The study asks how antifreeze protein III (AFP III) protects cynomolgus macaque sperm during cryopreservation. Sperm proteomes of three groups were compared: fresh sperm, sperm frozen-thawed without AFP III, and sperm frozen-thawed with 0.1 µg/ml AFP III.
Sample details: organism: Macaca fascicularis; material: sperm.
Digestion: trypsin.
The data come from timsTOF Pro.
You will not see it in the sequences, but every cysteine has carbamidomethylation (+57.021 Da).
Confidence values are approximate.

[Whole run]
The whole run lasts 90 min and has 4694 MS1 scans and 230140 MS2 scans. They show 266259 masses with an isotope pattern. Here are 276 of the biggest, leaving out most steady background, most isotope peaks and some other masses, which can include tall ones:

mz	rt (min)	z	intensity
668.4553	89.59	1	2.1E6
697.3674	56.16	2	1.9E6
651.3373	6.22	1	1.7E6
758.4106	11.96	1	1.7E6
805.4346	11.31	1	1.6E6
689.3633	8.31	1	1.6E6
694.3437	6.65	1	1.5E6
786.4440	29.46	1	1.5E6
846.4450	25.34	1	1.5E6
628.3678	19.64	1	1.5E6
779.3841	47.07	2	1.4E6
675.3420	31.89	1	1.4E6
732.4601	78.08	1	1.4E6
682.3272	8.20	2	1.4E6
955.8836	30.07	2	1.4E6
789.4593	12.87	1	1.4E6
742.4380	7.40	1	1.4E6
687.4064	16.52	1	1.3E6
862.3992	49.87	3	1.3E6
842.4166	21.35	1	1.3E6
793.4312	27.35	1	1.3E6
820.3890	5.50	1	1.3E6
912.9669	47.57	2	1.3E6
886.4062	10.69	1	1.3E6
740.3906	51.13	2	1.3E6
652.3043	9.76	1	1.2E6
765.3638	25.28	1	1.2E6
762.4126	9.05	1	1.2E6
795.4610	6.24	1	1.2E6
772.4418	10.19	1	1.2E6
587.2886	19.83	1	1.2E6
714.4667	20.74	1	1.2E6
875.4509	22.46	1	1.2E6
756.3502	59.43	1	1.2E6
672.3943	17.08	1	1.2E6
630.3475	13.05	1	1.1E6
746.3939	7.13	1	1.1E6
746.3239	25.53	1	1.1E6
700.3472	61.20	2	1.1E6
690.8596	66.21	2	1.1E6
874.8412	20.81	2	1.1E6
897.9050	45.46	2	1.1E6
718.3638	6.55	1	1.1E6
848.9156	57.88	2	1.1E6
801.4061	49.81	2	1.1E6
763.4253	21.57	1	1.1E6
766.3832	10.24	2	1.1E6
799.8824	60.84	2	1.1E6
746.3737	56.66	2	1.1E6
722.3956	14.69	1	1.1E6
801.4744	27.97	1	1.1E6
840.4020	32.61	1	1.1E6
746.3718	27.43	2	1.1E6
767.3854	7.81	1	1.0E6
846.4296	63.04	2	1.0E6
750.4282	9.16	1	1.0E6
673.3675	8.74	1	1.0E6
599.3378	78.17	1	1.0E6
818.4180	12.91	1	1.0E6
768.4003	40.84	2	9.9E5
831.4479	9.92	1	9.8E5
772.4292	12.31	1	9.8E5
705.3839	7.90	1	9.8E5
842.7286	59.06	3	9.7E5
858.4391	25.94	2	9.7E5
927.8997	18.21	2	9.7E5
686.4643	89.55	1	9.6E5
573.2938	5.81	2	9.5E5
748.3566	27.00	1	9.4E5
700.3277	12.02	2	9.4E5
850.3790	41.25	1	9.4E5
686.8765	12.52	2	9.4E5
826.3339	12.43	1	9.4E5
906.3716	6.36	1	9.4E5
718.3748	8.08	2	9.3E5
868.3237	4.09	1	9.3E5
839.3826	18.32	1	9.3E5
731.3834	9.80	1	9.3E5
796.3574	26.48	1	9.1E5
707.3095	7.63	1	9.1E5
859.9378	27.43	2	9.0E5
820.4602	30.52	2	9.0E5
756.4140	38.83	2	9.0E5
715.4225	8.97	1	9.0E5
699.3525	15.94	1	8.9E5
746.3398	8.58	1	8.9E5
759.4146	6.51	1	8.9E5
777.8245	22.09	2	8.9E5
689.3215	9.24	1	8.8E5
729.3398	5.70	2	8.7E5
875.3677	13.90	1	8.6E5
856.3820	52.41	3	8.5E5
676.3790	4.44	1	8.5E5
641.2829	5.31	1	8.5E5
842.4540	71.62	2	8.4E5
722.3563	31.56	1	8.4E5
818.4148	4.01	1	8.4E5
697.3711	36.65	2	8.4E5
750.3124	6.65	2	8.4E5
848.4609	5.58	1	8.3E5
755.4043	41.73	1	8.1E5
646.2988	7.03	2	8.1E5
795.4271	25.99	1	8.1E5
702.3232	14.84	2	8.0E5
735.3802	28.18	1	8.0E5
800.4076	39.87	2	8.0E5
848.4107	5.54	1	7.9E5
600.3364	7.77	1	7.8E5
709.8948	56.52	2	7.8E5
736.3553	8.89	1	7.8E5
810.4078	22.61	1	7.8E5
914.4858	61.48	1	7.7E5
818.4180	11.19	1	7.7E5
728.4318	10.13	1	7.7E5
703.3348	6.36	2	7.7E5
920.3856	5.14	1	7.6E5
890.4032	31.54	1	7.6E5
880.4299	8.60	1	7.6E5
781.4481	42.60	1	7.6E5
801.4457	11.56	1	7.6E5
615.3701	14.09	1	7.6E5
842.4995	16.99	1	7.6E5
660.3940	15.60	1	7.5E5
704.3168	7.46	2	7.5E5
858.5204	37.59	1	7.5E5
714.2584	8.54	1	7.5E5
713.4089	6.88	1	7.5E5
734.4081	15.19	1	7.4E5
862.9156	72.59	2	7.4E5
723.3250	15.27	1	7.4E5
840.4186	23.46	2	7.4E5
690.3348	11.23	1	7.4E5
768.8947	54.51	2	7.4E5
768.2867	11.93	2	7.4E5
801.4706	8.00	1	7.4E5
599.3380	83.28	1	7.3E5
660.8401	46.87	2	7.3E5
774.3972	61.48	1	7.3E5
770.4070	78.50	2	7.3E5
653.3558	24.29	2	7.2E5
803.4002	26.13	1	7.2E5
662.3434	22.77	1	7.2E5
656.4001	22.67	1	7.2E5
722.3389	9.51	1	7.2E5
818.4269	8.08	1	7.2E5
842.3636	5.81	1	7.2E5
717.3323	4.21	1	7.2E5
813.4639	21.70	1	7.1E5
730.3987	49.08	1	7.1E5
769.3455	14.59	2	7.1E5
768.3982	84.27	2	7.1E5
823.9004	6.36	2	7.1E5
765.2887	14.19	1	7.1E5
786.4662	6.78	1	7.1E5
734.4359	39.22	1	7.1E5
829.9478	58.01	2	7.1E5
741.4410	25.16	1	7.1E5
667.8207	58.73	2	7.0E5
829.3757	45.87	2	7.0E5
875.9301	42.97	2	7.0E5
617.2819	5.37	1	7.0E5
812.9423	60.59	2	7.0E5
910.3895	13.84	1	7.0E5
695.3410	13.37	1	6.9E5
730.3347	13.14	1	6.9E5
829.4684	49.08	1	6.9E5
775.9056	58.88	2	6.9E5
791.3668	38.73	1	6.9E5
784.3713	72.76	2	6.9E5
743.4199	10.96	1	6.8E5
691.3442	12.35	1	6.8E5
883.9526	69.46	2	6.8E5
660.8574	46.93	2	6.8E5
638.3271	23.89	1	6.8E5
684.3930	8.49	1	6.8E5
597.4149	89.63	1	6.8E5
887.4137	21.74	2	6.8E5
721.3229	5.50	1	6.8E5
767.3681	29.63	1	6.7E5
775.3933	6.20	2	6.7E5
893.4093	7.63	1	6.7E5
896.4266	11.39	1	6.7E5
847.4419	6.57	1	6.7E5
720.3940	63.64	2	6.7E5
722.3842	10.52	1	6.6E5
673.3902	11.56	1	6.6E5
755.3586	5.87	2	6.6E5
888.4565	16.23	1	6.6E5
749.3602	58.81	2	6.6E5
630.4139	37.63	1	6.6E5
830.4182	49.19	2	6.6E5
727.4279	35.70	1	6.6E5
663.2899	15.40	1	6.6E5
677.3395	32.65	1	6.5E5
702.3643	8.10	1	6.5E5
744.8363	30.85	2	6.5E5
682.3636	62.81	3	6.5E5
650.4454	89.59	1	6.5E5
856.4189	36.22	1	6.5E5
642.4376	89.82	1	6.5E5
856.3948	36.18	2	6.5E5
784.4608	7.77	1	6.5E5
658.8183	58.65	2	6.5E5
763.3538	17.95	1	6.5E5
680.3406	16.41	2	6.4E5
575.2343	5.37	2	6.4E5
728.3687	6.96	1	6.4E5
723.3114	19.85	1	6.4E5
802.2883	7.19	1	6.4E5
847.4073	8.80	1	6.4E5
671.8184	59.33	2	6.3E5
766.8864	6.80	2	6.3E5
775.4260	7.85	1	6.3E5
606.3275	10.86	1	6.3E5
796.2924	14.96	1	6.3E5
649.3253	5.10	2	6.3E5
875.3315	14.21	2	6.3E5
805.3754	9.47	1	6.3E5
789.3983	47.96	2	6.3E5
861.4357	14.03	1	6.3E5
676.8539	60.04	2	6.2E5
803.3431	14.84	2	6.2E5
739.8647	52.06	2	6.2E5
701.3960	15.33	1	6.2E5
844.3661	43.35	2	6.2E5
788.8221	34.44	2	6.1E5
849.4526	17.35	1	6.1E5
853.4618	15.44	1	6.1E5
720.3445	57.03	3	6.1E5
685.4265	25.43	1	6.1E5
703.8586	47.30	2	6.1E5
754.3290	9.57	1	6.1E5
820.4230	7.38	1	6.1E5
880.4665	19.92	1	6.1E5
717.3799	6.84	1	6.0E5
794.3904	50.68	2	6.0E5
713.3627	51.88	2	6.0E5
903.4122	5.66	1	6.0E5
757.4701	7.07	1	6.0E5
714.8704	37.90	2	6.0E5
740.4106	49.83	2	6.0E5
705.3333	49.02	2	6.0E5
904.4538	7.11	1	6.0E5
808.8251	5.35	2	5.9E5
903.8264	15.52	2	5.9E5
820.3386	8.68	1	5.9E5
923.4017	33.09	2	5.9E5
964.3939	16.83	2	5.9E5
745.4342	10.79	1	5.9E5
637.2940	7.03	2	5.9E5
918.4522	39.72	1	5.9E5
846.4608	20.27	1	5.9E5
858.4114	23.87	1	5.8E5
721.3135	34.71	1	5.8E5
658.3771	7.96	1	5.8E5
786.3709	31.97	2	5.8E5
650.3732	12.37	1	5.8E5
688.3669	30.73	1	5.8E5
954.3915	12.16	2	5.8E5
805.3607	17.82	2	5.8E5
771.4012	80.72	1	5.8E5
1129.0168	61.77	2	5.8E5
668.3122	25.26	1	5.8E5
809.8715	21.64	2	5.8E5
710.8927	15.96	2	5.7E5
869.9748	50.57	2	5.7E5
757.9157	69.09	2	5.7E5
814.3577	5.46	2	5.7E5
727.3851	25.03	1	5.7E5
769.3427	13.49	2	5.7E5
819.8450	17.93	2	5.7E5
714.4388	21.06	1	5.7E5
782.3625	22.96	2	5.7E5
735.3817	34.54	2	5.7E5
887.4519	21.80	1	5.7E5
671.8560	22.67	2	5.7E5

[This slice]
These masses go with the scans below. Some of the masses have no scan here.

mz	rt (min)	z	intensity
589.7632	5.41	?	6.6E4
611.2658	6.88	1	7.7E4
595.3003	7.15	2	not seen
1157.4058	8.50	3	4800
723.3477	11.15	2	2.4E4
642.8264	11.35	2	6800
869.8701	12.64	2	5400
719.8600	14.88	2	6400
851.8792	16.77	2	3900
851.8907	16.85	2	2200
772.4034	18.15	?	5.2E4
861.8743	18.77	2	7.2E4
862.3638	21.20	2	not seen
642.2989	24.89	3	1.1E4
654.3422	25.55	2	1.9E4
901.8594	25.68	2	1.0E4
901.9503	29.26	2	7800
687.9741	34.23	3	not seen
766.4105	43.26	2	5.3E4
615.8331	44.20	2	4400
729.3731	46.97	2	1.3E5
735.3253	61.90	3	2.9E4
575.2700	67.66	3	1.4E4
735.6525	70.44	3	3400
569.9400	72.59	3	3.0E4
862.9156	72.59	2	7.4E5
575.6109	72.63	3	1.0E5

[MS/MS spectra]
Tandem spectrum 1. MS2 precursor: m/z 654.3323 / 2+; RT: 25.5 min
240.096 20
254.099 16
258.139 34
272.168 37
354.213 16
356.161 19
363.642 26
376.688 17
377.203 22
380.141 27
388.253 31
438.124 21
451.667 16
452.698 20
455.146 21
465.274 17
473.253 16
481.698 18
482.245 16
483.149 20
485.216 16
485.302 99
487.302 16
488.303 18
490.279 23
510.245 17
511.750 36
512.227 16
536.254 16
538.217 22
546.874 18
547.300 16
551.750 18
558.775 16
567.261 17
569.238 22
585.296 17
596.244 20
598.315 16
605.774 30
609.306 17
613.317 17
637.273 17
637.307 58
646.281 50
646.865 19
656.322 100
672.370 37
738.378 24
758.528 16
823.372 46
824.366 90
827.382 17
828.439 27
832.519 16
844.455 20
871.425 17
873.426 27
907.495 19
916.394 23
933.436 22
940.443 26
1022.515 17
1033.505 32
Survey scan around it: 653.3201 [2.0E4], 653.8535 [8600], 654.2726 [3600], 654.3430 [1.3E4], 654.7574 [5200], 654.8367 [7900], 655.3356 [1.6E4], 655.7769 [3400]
Interpretation: WVDHVADPLQK
Posterior probability: 0.99
Other contenders: none
Ion assignments: 258.139 y2-NH3; 377.203 y7-NH3^2; 388.253 y3; 485.302 y4; 637.307 b5; 823.372 b7; 907.495 y8; 1022.515 y9; 1033.505 b9

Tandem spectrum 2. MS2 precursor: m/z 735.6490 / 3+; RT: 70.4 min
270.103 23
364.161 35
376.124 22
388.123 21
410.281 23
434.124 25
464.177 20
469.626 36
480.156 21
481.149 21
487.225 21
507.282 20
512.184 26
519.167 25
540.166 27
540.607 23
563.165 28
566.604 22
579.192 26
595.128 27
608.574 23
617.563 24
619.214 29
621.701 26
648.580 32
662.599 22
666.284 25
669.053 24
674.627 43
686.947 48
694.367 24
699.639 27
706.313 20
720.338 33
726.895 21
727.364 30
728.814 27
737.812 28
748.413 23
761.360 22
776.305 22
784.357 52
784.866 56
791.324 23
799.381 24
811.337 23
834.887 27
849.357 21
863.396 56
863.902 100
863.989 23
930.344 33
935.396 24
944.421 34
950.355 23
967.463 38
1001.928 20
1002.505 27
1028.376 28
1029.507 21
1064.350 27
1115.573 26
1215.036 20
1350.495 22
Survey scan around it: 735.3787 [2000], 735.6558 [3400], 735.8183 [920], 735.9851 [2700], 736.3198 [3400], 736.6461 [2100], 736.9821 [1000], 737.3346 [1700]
Interpretation: FGN[Deamidated]CGTEYCLFQHILCGK
Posterior probability: 0.75
Other contenders: FGNCGTEYCLFQHILCGK selected as M+1 - 0.05
Either deamidation, or the instrument picked a heavier isotope.
Ion assignments (first sequence): 364.161 y3; 784.357 y12^2; 784.866 y12^2 iso1; 834.887 y13^2; 863.396 y14^2; 863.902 y14^2 iso1; 1002.505 y8; 1350.495 b11

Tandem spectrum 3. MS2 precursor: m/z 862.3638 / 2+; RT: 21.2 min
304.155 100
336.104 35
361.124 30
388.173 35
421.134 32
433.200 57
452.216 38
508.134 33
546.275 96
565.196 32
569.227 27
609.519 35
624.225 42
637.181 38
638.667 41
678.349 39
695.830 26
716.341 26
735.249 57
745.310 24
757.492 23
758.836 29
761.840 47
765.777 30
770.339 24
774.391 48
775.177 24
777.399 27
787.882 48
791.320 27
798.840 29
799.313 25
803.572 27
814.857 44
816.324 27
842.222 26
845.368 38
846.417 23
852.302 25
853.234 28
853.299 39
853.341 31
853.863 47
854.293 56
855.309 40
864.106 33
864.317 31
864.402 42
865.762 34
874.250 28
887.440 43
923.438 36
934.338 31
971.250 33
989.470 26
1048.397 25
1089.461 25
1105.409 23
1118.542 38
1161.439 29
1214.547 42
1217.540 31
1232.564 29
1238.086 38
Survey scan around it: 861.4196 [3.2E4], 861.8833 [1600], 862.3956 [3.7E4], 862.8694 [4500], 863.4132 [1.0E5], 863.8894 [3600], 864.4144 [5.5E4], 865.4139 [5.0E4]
Interpretation: SDMSANQ[Deamidated]SQEVLEER
Posterior probability: 0.70
Other contenders: SDMSAN[Deamidated]QSQEVLEER - 0.30
Localization is not certain.
Ion assignments (first sequence): 304.155 y2; 421.134 b4; 433.200 y3; 546.275 y4; 735.249 b7; 774.391 y6; 853.863 prec-NH3^2; 989.470 y8; 1161.439 b11-NH3; 1214.547 y10-H2O; 1232.564 y10

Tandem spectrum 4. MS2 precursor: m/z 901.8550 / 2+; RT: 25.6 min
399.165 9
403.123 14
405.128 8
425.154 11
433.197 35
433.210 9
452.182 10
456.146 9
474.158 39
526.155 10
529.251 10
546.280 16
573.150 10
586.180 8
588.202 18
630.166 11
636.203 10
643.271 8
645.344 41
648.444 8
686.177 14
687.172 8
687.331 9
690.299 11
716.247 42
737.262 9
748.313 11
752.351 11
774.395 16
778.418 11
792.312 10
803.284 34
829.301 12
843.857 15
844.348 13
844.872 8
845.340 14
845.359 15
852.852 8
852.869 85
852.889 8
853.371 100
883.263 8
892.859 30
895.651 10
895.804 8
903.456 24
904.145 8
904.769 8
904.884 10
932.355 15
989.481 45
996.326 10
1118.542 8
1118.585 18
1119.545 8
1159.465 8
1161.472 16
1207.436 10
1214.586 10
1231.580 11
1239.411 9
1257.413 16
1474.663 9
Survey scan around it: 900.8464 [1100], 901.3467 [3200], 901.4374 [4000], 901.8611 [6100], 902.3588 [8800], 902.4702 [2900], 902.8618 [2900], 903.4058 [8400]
Interpretation: SDMS[Phospho]ANQSQEVLEER
Posterior probability: 0.50
Other contenders: S[Phospho]DMSANQSQEVLEER - 0.45
Localization is not certain.
Ion assignments (first sequence): 403.123 b4-H3PO4; 433.210 y3; 474.158 b5-H3PO4; 529.251 y4-NH3; 546.280 y4; 588.202 b6-H3PO4; 645.344 y5; 686.177 b6; 716.247 b7-H3PO4; 774.395 y6; 792.312 y13-NH3^2; 803.284 b8-H3PO4; 852.869 prec-H3PO4^2; 853.371 prec-H3PO4^2 iso1; 883.263 b8-H2O; 892.859 prec-H2O^2; 989.481 y8; 1159.465 b11-H3PO4; 1231.580 y10; 1239.411 b11-H2O; 1257.413 b11

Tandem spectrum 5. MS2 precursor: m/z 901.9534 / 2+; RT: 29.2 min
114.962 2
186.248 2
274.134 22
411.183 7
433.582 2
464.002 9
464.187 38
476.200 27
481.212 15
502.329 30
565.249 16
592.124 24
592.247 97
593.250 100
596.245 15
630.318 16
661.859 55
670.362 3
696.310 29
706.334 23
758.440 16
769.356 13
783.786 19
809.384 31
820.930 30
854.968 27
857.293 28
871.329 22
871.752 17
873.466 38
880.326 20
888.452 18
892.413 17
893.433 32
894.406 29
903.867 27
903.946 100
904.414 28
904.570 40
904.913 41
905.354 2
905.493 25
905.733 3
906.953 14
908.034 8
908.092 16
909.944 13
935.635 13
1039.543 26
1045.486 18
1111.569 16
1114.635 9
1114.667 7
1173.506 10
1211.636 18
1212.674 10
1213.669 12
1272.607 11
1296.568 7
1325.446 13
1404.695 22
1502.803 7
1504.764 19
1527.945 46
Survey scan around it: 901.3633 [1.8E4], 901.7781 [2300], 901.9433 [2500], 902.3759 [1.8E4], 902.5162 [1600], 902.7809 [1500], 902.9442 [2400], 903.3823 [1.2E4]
Interpretation: YHYQPQLDQQTLIR
Posterior probability: 0.99
Other contenders: none
Ion assignments: 464.187 b3; 502.329 y4; 592.247 b4; 661.859 y11-NH3^2; 670.362 y11^2; 758.440 y6; 873.466 y7; 893.433 prec-NH3^2; 1045.486 b8; 1114.635 y9; 1173.506 b9; 1502.803 y12

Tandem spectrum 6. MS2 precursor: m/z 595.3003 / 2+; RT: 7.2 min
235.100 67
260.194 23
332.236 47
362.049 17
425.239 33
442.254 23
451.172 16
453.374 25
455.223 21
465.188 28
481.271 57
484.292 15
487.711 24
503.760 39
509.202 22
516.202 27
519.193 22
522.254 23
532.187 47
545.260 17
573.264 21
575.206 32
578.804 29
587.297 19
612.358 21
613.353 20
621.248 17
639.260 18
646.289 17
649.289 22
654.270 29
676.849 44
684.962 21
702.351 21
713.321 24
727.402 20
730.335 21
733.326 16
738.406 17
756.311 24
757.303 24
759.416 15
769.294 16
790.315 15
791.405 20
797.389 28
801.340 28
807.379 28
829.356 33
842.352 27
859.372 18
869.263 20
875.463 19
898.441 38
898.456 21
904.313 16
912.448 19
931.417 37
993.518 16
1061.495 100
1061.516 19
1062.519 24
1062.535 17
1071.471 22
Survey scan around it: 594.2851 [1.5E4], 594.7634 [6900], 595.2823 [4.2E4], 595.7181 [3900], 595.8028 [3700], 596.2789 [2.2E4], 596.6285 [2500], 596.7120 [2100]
Interpretation: KYTSSYEALK
Posterior probability: 0.90
Other contenders: none
Ion assignments: 260.194 y2; 442.254 y4-H2O; 522.254 b9^2; 713.321 b6-NH3; 730.335 b6; 797.389 y7; 842.352 b7-NH3; 859.372 b7; 898.456 y8; 1061.516 y9; 1062.519 y9 iso1

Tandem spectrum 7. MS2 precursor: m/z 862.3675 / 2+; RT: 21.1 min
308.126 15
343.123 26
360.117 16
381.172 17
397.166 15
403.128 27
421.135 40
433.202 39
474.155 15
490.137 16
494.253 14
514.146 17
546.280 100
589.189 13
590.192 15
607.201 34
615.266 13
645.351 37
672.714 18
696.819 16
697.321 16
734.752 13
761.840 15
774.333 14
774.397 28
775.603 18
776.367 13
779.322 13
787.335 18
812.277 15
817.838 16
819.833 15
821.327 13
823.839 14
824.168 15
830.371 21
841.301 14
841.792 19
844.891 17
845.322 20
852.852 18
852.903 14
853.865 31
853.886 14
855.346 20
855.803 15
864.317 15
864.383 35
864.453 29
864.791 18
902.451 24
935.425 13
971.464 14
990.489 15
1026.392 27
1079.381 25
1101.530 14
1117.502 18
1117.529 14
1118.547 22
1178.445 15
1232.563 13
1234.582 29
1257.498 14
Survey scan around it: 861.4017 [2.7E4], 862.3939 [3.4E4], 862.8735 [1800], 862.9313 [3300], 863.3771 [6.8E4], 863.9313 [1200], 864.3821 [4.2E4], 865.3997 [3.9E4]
Interpretation: SDMSAN[Deamidated]QSQEVLEER
Posterior probability: 0.98
Other contenders: none
Ion assignments: 403.128 b4-H2O; 421.135 b4; 433.202 y3; 474.155 b5-H2O; 546.280 y4; 589.189 b6-H2O; 607.201 b6; 645.351 y5; 774.397 y6; 853.865 prec-NH3^2; 902.451 y7; 971.464 y8-H2O; 1079.381 b10; 1117.529 y9; 1178.445 b11; 1232.563 y10

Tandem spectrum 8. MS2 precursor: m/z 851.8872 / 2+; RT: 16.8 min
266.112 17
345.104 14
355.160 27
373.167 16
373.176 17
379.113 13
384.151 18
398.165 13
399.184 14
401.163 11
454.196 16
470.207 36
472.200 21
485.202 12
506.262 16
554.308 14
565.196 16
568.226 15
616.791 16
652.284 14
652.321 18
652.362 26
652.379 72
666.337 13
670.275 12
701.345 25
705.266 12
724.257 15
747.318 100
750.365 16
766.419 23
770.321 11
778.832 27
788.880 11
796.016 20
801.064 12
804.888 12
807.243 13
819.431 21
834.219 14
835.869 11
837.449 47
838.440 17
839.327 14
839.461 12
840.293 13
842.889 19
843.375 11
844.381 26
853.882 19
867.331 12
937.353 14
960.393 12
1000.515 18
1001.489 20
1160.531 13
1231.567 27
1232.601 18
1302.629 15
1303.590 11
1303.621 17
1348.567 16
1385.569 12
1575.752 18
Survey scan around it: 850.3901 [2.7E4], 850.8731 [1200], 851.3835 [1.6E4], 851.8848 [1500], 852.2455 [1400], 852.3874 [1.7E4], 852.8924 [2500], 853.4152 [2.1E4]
Interpretation: EGDVAACYANPSLAHK
Posterior probability: 0.99
Other contenders: none
Ion assignments: 373.167 a4; 401.163 b4; 454.196 b5-H2O; 472.200 b5; 652.379 y6; 701.345 y13^2; 750.365 y14-NH3^2; 766.419 y7; 770.321 b15-NH3^2; 778.832 b15^2; 819.431 y8-H2O; 837.449 y8; 842.889 prec-H2O^2; 843.375 prec-NH3^2; 937.353 b9; 1000.515 y9; 1160.531 y10; 1231.567 y11; 1302.629 y12; 1303.621 y12 iso1; 1348.567 b13

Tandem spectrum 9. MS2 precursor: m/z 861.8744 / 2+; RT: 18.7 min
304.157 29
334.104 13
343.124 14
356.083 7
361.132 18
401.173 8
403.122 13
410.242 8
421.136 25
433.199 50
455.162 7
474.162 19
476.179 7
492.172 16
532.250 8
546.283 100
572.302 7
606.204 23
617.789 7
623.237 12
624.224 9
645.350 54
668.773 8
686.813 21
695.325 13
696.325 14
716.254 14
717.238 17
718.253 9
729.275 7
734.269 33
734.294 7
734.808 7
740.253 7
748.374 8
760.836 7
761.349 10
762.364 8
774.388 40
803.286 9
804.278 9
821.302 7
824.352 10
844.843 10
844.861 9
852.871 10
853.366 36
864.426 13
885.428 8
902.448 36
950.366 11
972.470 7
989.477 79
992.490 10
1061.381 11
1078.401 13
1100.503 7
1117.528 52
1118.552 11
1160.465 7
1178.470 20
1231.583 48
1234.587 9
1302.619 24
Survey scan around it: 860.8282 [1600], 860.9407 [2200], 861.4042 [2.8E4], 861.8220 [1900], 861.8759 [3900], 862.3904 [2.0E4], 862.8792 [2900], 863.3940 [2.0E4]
Against scan 7, the neutral mass is about 0.99 Da lighter. The peaks in common include that scan's b4, y3, y4, y5, y6, y7 and y9. Shifted by that mass: scan 7's b6 to 606.204, b10 to 1078.401, y10 to 1231.583.
Interpretation: SDMSANQSQEVLEER
Posterior probability: 0.99
Other contenders: none
Ion assignments: 304.157 y2; 334.104 b3; 401.173 int(SANQ); 403.122 b4-H2O; 421.136 b4; 433.199 y3; 474.162 b5-H2O; 492.172 b5; 546.283 y4; 606.204 b6; 645.350 y5; 686.813 y12-NH3^2; 695.325 y12^2; 716.254 b7-H2O; 717.238 b7-NH3; 734.269 b7; 760.836 y13^2; 774.388 y6; 803.286 b8-H2O; 804.278 b8-NH3; 821.302 b8; 852.871 prec-H2O^2; 853.366 prec-NH3^2; 885.428 y7-NH3; 902.448 y7; 989.477 y8; 1061.381 b10-NH3; 1078.401 b10; 1100.503 y9-NH3; 1117.528 y9; 1231.583 y10; 1302.619 y11

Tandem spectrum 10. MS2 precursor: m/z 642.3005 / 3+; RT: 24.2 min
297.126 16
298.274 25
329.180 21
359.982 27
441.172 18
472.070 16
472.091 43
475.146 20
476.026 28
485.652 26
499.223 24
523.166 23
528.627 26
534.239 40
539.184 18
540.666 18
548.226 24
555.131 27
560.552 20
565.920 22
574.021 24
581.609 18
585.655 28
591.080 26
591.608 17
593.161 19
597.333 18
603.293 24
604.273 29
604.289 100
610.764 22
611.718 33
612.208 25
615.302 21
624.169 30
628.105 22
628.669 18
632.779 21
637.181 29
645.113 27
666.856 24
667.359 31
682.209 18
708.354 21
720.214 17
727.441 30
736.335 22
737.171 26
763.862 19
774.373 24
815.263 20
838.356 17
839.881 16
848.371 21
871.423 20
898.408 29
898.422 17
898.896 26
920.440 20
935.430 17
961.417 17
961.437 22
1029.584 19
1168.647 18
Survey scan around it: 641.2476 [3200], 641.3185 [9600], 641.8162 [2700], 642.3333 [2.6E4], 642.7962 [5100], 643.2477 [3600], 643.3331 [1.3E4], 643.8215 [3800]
Interpretation: KTPESSFYLHMPESSGK
Posterior probability: 0.60
Other contenders: none
Ion assignments: 604.289 y6; 774.373 b13^2; 839.881 y15-NH3^2; 898.896 y16^2

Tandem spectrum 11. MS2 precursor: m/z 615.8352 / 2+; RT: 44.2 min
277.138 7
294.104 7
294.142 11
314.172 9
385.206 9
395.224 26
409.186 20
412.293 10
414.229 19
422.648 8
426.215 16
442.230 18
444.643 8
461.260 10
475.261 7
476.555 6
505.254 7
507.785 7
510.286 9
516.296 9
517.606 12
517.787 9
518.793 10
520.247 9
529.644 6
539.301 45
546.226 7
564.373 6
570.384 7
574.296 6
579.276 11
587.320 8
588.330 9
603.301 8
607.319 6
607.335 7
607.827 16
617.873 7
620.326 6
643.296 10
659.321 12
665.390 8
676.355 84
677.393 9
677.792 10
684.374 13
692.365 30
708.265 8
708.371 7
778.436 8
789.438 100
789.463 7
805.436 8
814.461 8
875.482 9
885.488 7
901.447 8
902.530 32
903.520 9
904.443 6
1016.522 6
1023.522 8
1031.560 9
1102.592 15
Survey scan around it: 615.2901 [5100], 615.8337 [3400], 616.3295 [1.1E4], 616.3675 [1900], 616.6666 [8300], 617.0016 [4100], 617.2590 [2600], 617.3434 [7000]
Interpretation: GAAELIHLNHR
Posterior probability: 0.99
Other contenders: none
Ion assignments: 385.206 int(AAEL); 395.224 y6^2; 409.186 y3-NH3; 414.229 a5; 426.215 y3; 442.230 b5; 539.301 y4; 587.320 y10^2; 607.319 prec-NH3^2; 659.321 y5-NH3; 676.355 y5; 692.365 b7; 789.438 y6; 805.436 b8; 885.488 y7-NH3; 902.530 y7; 1031.560 y8; 1102.592 y9

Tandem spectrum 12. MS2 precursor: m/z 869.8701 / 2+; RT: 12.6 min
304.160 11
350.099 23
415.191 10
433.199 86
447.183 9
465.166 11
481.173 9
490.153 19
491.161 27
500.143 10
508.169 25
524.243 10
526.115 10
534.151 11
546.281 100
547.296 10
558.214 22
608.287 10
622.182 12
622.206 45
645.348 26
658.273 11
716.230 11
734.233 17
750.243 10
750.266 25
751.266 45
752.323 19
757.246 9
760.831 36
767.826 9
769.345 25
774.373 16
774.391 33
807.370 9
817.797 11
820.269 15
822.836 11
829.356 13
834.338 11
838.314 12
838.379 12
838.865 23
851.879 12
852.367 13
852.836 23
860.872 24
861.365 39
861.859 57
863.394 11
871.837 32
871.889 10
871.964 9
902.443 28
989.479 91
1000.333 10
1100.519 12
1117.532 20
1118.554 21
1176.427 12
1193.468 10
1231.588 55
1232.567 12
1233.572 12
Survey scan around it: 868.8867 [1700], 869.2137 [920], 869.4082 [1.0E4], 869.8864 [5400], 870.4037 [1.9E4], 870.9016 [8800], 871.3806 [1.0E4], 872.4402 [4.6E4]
Against scan 9, the neutral mass is about 15.99 Da heavier. The peaks in common include that scan's y3, y4, y5, y6, y7, y8, y9 and y10. Shifted by that mass: scan 9's b3 to 350.099, b5 to 508.169, b6 to 622.206, b7 to 750.266.
Interpretation: SDM[Oxidation]SANQSQEVLEER
Posterior probability: 0.99
Other contenders: none
Ion assignments: 304.160 y2; 350.099 b3; 415.191 y3-H2O; 433.199 y3; 490.153 b5-H2O; 508.169 b5; 546.281 y4; 558.214 b6-CH4SO; 622.206 b6; 645.348 y5; 750.266 b7; 774.391 y6; 820.269 b8-NH3; 860.872 prec-H2O^2; 861.365 prec-NH3^2; 902.443 y7; 989.479 y8; 1100.519 y9-NH3; 1117.532 y9; 1176.427 b11-NH3; 1193.468 b11; 1231.588 y10

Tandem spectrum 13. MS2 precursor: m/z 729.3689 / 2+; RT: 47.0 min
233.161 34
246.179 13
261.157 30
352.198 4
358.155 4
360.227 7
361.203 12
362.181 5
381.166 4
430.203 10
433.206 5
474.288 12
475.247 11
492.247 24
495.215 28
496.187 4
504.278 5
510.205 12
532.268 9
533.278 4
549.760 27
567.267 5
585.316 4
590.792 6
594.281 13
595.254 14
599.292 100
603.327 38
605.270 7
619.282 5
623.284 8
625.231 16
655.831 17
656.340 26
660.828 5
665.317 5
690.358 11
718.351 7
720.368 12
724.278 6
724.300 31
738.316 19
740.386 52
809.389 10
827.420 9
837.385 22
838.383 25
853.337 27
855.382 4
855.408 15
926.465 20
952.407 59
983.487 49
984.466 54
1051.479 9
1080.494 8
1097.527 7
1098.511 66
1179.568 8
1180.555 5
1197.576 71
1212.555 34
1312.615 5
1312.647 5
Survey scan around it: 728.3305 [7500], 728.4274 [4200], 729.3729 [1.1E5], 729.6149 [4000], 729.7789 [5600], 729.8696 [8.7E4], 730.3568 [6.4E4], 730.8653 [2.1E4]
Interpretation: FIVDGWHEIDVK
Posterior probability: 0.99
Other contenders: none
Ion assignments: 233.161 a2; 246.179 y2; 261.157 b2; 358.155 int(EID); 360.227 b3; 361.203 y3; 362.181 y6-NH3^2; 381.166 int(GWH); 474.288 y4; 475.247 b4; 492.247 y8^2; 495.215 int(HEID); 496.187 int(DGWH); 504.278 a5; 510.205 int(GWHE); 532.268 b5; 549.760 y9^2; 585.316 y5-H2O; 599.292 y10^2; 603.327 y5; 655.831 y11^2; 690.358 a6; 718.351 b6; 720.368 prec-H2O^2; 740.386 y6; 837.385 b7-H2O; 855.408 b7; 926.465 y7; 983.487 y8; 1080.494 y9-H2O; 1097.527 b9; 1098.511 y9; 1179.568 y10-H2O; 1180.555 y10-NH3; 1197.576 y10; 1212.555 b10

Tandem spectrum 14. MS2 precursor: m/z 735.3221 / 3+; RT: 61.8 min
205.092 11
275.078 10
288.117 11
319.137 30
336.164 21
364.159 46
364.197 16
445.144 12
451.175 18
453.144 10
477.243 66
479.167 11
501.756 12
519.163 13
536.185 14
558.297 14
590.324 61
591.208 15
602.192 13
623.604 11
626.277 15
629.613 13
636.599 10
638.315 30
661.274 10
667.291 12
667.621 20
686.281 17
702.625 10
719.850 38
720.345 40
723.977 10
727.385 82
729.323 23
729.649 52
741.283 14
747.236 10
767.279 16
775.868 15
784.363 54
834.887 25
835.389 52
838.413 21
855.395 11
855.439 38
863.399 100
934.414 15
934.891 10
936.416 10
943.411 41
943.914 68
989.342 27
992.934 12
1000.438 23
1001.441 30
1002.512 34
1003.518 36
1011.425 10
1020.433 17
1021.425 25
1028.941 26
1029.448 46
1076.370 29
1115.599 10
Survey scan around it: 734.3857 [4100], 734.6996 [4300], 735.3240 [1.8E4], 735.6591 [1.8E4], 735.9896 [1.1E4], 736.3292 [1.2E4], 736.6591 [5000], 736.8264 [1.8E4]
Interpretation: FGNCGTEYCLFQHILCGK
Posterior probability: 0.99
Other contenders: none
Ion assignments: 205.092 b2; 275.078 int(NC); 288.117 int(GTE); 319.137 b3; 364.159 y3; 364.197 y6^2; 451.175 int(GTEY); 477.243 y4; 479.167 b4; 501.756 y8^2; 519.163 b5-NH3; 536.185 b5; 558.297 y9^2; 590.324 y5; 638.315 y10^2; 667.291 y16^3; 667.621 y16^3 iso1; 719.850 y11^2; 720.345 y11^2 iso1; 727.385 y6; 729.323 prec-H2O^3; 729.649 prec-NH3^3; 784.363 y12^2; 834.887 y13^2; 838.413 y7-NH3; 855.439 y7; 863.399 y14^2; 934.414 y15-H2O^2; 934.891 y15-NH3^2; 943.411 y15^2; 943.914 y15^2 iso1; 1000.438 y16^2; 1002.512 y8; 1003.518 y8 iso1; 1020.433 b17-H2O^2; 1028.941 y17^2; 1029.448 y17^2 iso1; 1115.599 y9

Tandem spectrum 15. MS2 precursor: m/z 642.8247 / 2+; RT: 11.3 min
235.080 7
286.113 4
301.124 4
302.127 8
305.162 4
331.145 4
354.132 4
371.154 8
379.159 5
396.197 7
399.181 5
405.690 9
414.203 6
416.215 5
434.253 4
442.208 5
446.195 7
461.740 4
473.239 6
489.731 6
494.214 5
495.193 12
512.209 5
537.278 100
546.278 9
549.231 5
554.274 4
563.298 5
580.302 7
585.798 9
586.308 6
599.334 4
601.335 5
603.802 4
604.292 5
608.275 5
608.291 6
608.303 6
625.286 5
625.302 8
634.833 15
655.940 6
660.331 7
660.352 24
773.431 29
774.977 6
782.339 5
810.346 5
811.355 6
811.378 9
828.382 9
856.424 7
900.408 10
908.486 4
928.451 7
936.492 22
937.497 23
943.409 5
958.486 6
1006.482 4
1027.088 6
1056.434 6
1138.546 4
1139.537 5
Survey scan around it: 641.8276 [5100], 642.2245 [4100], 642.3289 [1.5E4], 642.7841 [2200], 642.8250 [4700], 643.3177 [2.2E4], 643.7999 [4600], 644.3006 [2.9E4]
Interpretation: NPHYLPETSVK
Posterior probability: 0.99
Other contenders: none
Ion assignments: 301.124 int(HY); 331.145 b3-H2O; 434.253 y4; 494.214 b4-H2O; 495.193 b4-NH3; 537.278 y9^2; 563.298 y5; 585.798 y10^2; 608.275 b5-NH3; 625.302 b5; 660.352 y6; 773.431 y7; 936.492 y8; 937.497 y8 iso1; 1138.546 b10

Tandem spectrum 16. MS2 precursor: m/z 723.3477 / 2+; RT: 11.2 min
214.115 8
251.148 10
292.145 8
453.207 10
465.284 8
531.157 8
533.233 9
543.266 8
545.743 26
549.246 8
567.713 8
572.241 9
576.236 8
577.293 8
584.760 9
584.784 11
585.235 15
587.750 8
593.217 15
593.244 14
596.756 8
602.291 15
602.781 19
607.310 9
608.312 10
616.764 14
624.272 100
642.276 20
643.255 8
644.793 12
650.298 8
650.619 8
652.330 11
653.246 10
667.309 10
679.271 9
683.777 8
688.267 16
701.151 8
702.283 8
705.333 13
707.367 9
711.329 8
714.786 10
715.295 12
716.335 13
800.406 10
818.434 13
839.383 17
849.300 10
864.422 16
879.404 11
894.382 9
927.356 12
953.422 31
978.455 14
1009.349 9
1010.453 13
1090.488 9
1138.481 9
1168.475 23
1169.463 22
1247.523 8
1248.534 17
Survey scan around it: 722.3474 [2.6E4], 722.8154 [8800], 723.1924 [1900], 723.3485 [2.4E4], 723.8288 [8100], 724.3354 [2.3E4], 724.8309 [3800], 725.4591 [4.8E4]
Interpretation: IELHNQEYSQGK
Posterior probability: 0.99
Other contenders: none
Ion assignments: 545.743 y9^2; 549.246 b9-NH3^2; 602.291 y10^2; 607.310 b5; 650.298 b11^2; 711.329 y6; 839.383 y7; 864.422 b7; 953.422 y8; 1010.453 b8-NH3; 1090.488 y9

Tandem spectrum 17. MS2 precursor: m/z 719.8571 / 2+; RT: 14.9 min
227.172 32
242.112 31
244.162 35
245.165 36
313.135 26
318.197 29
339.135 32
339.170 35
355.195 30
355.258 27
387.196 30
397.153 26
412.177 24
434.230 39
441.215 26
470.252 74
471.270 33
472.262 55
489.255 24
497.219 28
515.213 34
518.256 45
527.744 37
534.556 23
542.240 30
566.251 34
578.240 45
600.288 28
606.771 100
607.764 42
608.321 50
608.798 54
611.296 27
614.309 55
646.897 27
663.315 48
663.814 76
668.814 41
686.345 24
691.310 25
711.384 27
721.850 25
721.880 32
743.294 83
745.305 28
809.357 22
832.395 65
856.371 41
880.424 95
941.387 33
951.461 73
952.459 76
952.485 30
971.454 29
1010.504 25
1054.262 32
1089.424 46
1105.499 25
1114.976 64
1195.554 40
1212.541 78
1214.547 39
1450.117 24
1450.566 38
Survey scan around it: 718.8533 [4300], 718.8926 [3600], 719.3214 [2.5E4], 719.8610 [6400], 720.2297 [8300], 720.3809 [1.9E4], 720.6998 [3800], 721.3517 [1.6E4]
Interpretation: ILCTACLHPEPK
Posterior probability: 0.99
Other contenders: none
Ion assignments: 227.172 b2; 244.162 y2; 355.195 y3-H2O; 387.196 b3; 470.252 y4; 606.771 y10^2; 663.315 y11^2; 663.814 y11^2 iso1; 832.395 b7; 880.424 y7; 951.461 y8; 952.459 y8 iso1; 1195.554 b10; 1212.541 y10

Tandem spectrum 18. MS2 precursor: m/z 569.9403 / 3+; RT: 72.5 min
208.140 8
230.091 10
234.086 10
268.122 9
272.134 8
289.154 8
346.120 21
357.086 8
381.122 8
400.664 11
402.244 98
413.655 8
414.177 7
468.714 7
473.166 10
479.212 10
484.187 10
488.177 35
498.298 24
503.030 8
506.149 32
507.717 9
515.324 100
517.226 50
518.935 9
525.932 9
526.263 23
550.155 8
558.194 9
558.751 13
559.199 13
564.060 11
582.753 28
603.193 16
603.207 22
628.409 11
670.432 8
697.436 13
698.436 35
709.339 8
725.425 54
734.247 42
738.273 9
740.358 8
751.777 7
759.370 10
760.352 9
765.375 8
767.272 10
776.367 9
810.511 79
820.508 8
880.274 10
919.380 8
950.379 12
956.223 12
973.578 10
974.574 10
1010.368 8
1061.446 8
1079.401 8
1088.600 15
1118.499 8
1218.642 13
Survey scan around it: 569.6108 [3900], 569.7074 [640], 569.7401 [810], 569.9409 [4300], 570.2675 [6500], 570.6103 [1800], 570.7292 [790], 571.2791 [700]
Interpretation: unassigned

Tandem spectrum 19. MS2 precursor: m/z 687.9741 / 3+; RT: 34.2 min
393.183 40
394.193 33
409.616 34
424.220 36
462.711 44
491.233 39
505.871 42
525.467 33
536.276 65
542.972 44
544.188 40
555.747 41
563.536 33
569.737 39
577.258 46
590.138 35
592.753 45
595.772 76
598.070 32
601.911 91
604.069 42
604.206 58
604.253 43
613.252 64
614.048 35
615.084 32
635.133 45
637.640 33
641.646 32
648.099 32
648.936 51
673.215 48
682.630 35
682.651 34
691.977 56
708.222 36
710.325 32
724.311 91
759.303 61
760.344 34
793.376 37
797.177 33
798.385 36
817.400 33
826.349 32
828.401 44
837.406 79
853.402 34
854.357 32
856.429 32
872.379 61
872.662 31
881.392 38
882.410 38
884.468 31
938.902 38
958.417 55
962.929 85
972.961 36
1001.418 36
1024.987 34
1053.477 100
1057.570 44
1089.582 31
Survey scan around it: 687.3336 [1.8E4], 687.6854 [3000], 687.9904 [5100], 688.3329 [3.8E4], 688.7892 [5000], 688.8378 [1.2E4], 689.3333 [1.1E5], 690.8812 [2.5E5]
Interpretation: HYNEQSLHESLFGEESR
Posterior probability: 0.90
Other contenders: none
Ion assignments: 569.737 b9^2; 577.258 y5; 595.772 y10^2; 604.253 b10-H2O^2; 613.252 b10^2; 724.311 y6; 759.303 b6; 837.406 y7; 872.379 b7; 881.392 y15^2; 962.929 y16^2; 1053.477 y9

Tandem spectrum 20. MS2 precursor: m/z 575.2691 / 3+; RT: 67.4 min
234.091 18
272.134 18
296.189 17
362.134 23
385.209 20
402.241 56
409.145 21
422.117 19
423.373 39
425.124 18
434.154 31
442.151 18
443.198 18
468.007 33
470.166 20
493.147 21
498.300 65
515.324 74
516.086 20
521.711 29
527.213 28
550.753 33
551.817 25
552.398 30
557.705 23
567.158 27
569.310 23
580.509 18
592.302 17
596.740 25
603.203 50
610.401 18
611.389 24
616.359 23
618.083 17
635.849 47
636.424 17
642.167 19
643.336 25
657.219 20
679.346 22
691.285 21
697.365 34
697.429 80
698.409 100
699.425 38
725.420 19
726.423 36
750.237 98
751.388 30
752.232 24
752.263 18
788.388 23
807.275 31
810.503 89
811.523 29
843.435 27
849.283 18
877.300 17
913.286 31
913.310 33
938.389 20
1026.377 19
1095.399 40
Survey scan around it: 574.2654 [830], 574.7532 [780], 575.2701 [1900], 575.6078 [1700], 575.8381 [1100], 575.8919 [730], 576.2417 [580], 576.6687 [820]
Interpretation: no peptide assigned

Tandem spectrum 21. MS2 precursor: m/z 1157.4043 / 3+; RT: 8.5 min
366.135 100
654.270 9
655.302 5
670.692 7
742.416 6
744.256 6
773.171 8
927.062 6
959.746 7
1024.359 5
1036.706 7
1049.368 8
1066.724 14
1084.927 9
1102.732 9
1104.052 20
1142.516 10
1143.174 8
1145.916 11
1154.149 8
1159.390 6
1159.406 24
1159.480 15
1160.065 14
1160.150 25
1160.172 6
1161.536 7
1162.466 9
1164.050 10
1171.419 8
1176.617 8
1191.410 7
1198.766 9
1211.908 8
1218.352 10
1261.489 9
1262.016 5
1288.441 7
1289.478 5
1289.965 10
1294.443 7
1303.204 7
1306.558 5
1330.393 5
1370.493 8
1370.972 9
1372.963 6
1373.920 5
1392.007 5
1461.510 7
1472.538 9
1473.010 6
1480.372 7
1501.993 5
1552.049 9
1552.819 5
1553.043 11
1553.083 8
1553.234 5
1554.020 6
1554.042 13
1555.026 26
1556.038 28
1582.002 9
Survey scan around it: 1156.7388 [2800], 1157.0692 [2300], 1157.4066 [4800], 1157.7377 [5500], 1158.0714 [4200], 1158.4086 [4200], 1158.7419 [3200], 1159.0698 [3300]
Interpretation: not identified

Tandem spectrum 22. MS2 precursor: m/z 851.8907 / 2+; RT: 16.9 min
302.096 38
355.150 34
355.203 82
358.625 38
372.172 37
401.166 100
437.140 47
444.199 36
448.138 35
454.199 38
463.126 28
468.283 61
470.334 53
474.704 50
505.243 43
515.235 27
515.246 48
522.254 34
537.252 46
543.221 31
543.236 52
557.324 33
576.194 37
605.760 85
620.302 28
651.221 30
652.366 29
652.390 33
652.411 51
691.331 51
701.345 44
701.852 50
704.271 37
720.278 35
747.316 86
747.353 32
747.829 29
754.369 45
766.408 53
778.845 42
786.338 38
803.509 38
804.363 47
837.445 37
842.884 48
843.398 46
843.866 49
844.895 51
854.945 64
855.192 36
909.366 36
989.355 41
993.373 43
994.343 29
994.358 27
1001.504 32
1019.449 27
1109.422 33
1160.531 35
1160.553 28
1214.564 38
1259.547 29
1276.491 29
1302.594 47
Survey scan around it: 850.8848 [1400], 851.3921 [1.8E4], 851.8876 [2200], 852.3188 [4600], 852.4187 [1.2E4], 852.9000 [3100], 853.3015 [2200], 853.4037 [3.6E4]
Same precursor as scan 8 and at about the same time. Shared peaks include that scan's b4, b15^2, y6, y7, y8, y10 and y13^2.
Interpretation: EGDVAACYANPSLAHK
Posterior probability: 0.99
Other contenders: none
Ion assignments: 302.096 b3; 355.203 y3; 401.166 b4; 454.199 b5-H2O; 468.283 y4; 543.236 b6; 652.366 y6; 701.345 y13^2; 701.852 y13^2 iso1; 766.408 y7; 778.845 b15^2; 837.445 y8; 842.884 prec-H2O^2; 843.398 prec-NH3^2; 1160.553 y10; 1214.564 y11-NH3; 1302.594 y12

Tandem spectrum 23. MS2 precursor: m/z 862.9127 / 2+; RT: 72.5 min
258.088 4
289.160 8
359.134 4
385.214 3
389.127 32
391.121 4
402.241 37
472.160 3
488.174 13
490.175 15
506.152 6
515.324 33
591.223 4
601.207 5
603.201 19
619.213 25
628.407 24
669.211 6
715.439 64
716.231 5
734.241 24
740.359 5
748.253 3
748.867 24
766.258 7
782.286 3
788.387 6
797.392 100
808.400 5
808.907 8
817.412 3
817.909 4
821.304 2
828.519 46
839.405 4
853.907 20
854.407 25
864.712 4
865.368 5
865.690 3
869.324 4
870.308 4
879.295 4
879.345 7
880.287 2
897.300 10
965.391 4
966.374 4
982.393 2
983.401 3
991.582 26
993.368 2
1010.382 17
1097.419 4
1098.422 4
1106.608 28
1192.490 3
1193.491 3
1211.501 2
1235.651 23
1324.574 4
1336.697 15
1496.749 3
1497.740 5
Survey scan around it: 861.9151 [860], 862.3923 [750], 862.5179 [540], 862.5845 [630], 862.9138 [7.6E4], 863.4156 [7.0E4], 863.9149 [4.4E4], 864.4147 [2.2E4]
Interpretation: MPCTEDYLSLILNR
Posterior probability: 0.99
Other contenders: none
Ion assignments: 258.088 int(PC); 289.160 y2; 359.134 int(PCT); 385.214 y3-NH3; 389.127 b3; 402.241 y3; 472.160 b4-H2O; 488.174 int(PCTE); 490.175 b4; 506.152 int(CTED); 515.324 y4; 591.223 a5; 601.207 b5-H2O; 603.201 int(PCTED); 619.213 b5; 628.407 y5; 715.439 y6; 716.231 b6-H2O; 734.241 b6; 740.359 y12-NH3^2; 748.867 y12^2; 766.258 int(PCTEDY); 788.387 y13-H2O^2; 797.392 y13^2; 828.519 y7; 853.907 prec-H2O^2; 854.407 prec-NH3^2; 879.295 b7-H2O; 897.300 b7; 982.393 a8; 983.401 a8 iso1; 991.582 y8; 1010.382 b8; 1097.419 b9; 1098.422 b9 iso1; 1106.608 y9; 1192.490 b10-H2O; 1193.491 b10-H2O iso1; 1235.651 y10; 1336.697 y11

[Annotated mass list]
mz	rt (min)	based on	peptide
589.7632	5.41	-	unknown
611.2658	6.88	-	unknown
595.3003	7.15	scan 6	KYTSSYEALK
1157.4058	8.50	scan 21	unknown
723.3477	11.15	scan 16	IELHNQEYSQGK
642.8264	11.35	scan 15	NPHYLPETSVK
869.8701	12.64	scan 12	SDM[Oxidation]SANQSQEVLEER
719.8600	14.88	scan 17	ILCTACLHPEPK
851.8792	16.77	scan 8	EGDVAACYANPSLAHK
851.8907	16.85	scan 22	EGDVAACYANPSLAHK
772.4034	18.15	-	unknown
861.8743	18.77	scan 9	SDMSANQSQEVLEER
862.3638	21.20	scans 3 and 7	SDMSAN[Deamidated]QSQEVLEER
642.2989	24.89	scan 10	KTPESSFYLHMPESSGK (uncertain)
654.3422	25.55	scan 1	WVDHVADPLQK
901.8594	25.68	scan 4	SDMS[Phospho]ANQSQEVLEER (site uncertain)
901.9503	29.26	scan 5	YHYQPQLDQQTLIR
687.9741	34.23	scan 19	HYNEQSLHESLFGEESR
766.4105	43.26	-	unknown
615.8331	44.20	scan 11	GAAELIHLNHR
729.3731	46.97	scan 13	FIVDGWHEIDVK
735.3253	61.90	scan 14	FGNCGTEYCLFQHILCGK
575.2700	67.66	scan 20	unknown
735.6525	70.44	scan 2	FGN[Deamidated]CGTEYCLFQHILCGK (uncertain)
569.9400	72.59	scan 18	unknown
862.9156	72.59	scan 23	MPCTEDYLSLILNR
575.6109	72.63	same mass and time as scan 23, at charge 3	MPCTEDYLSLILNR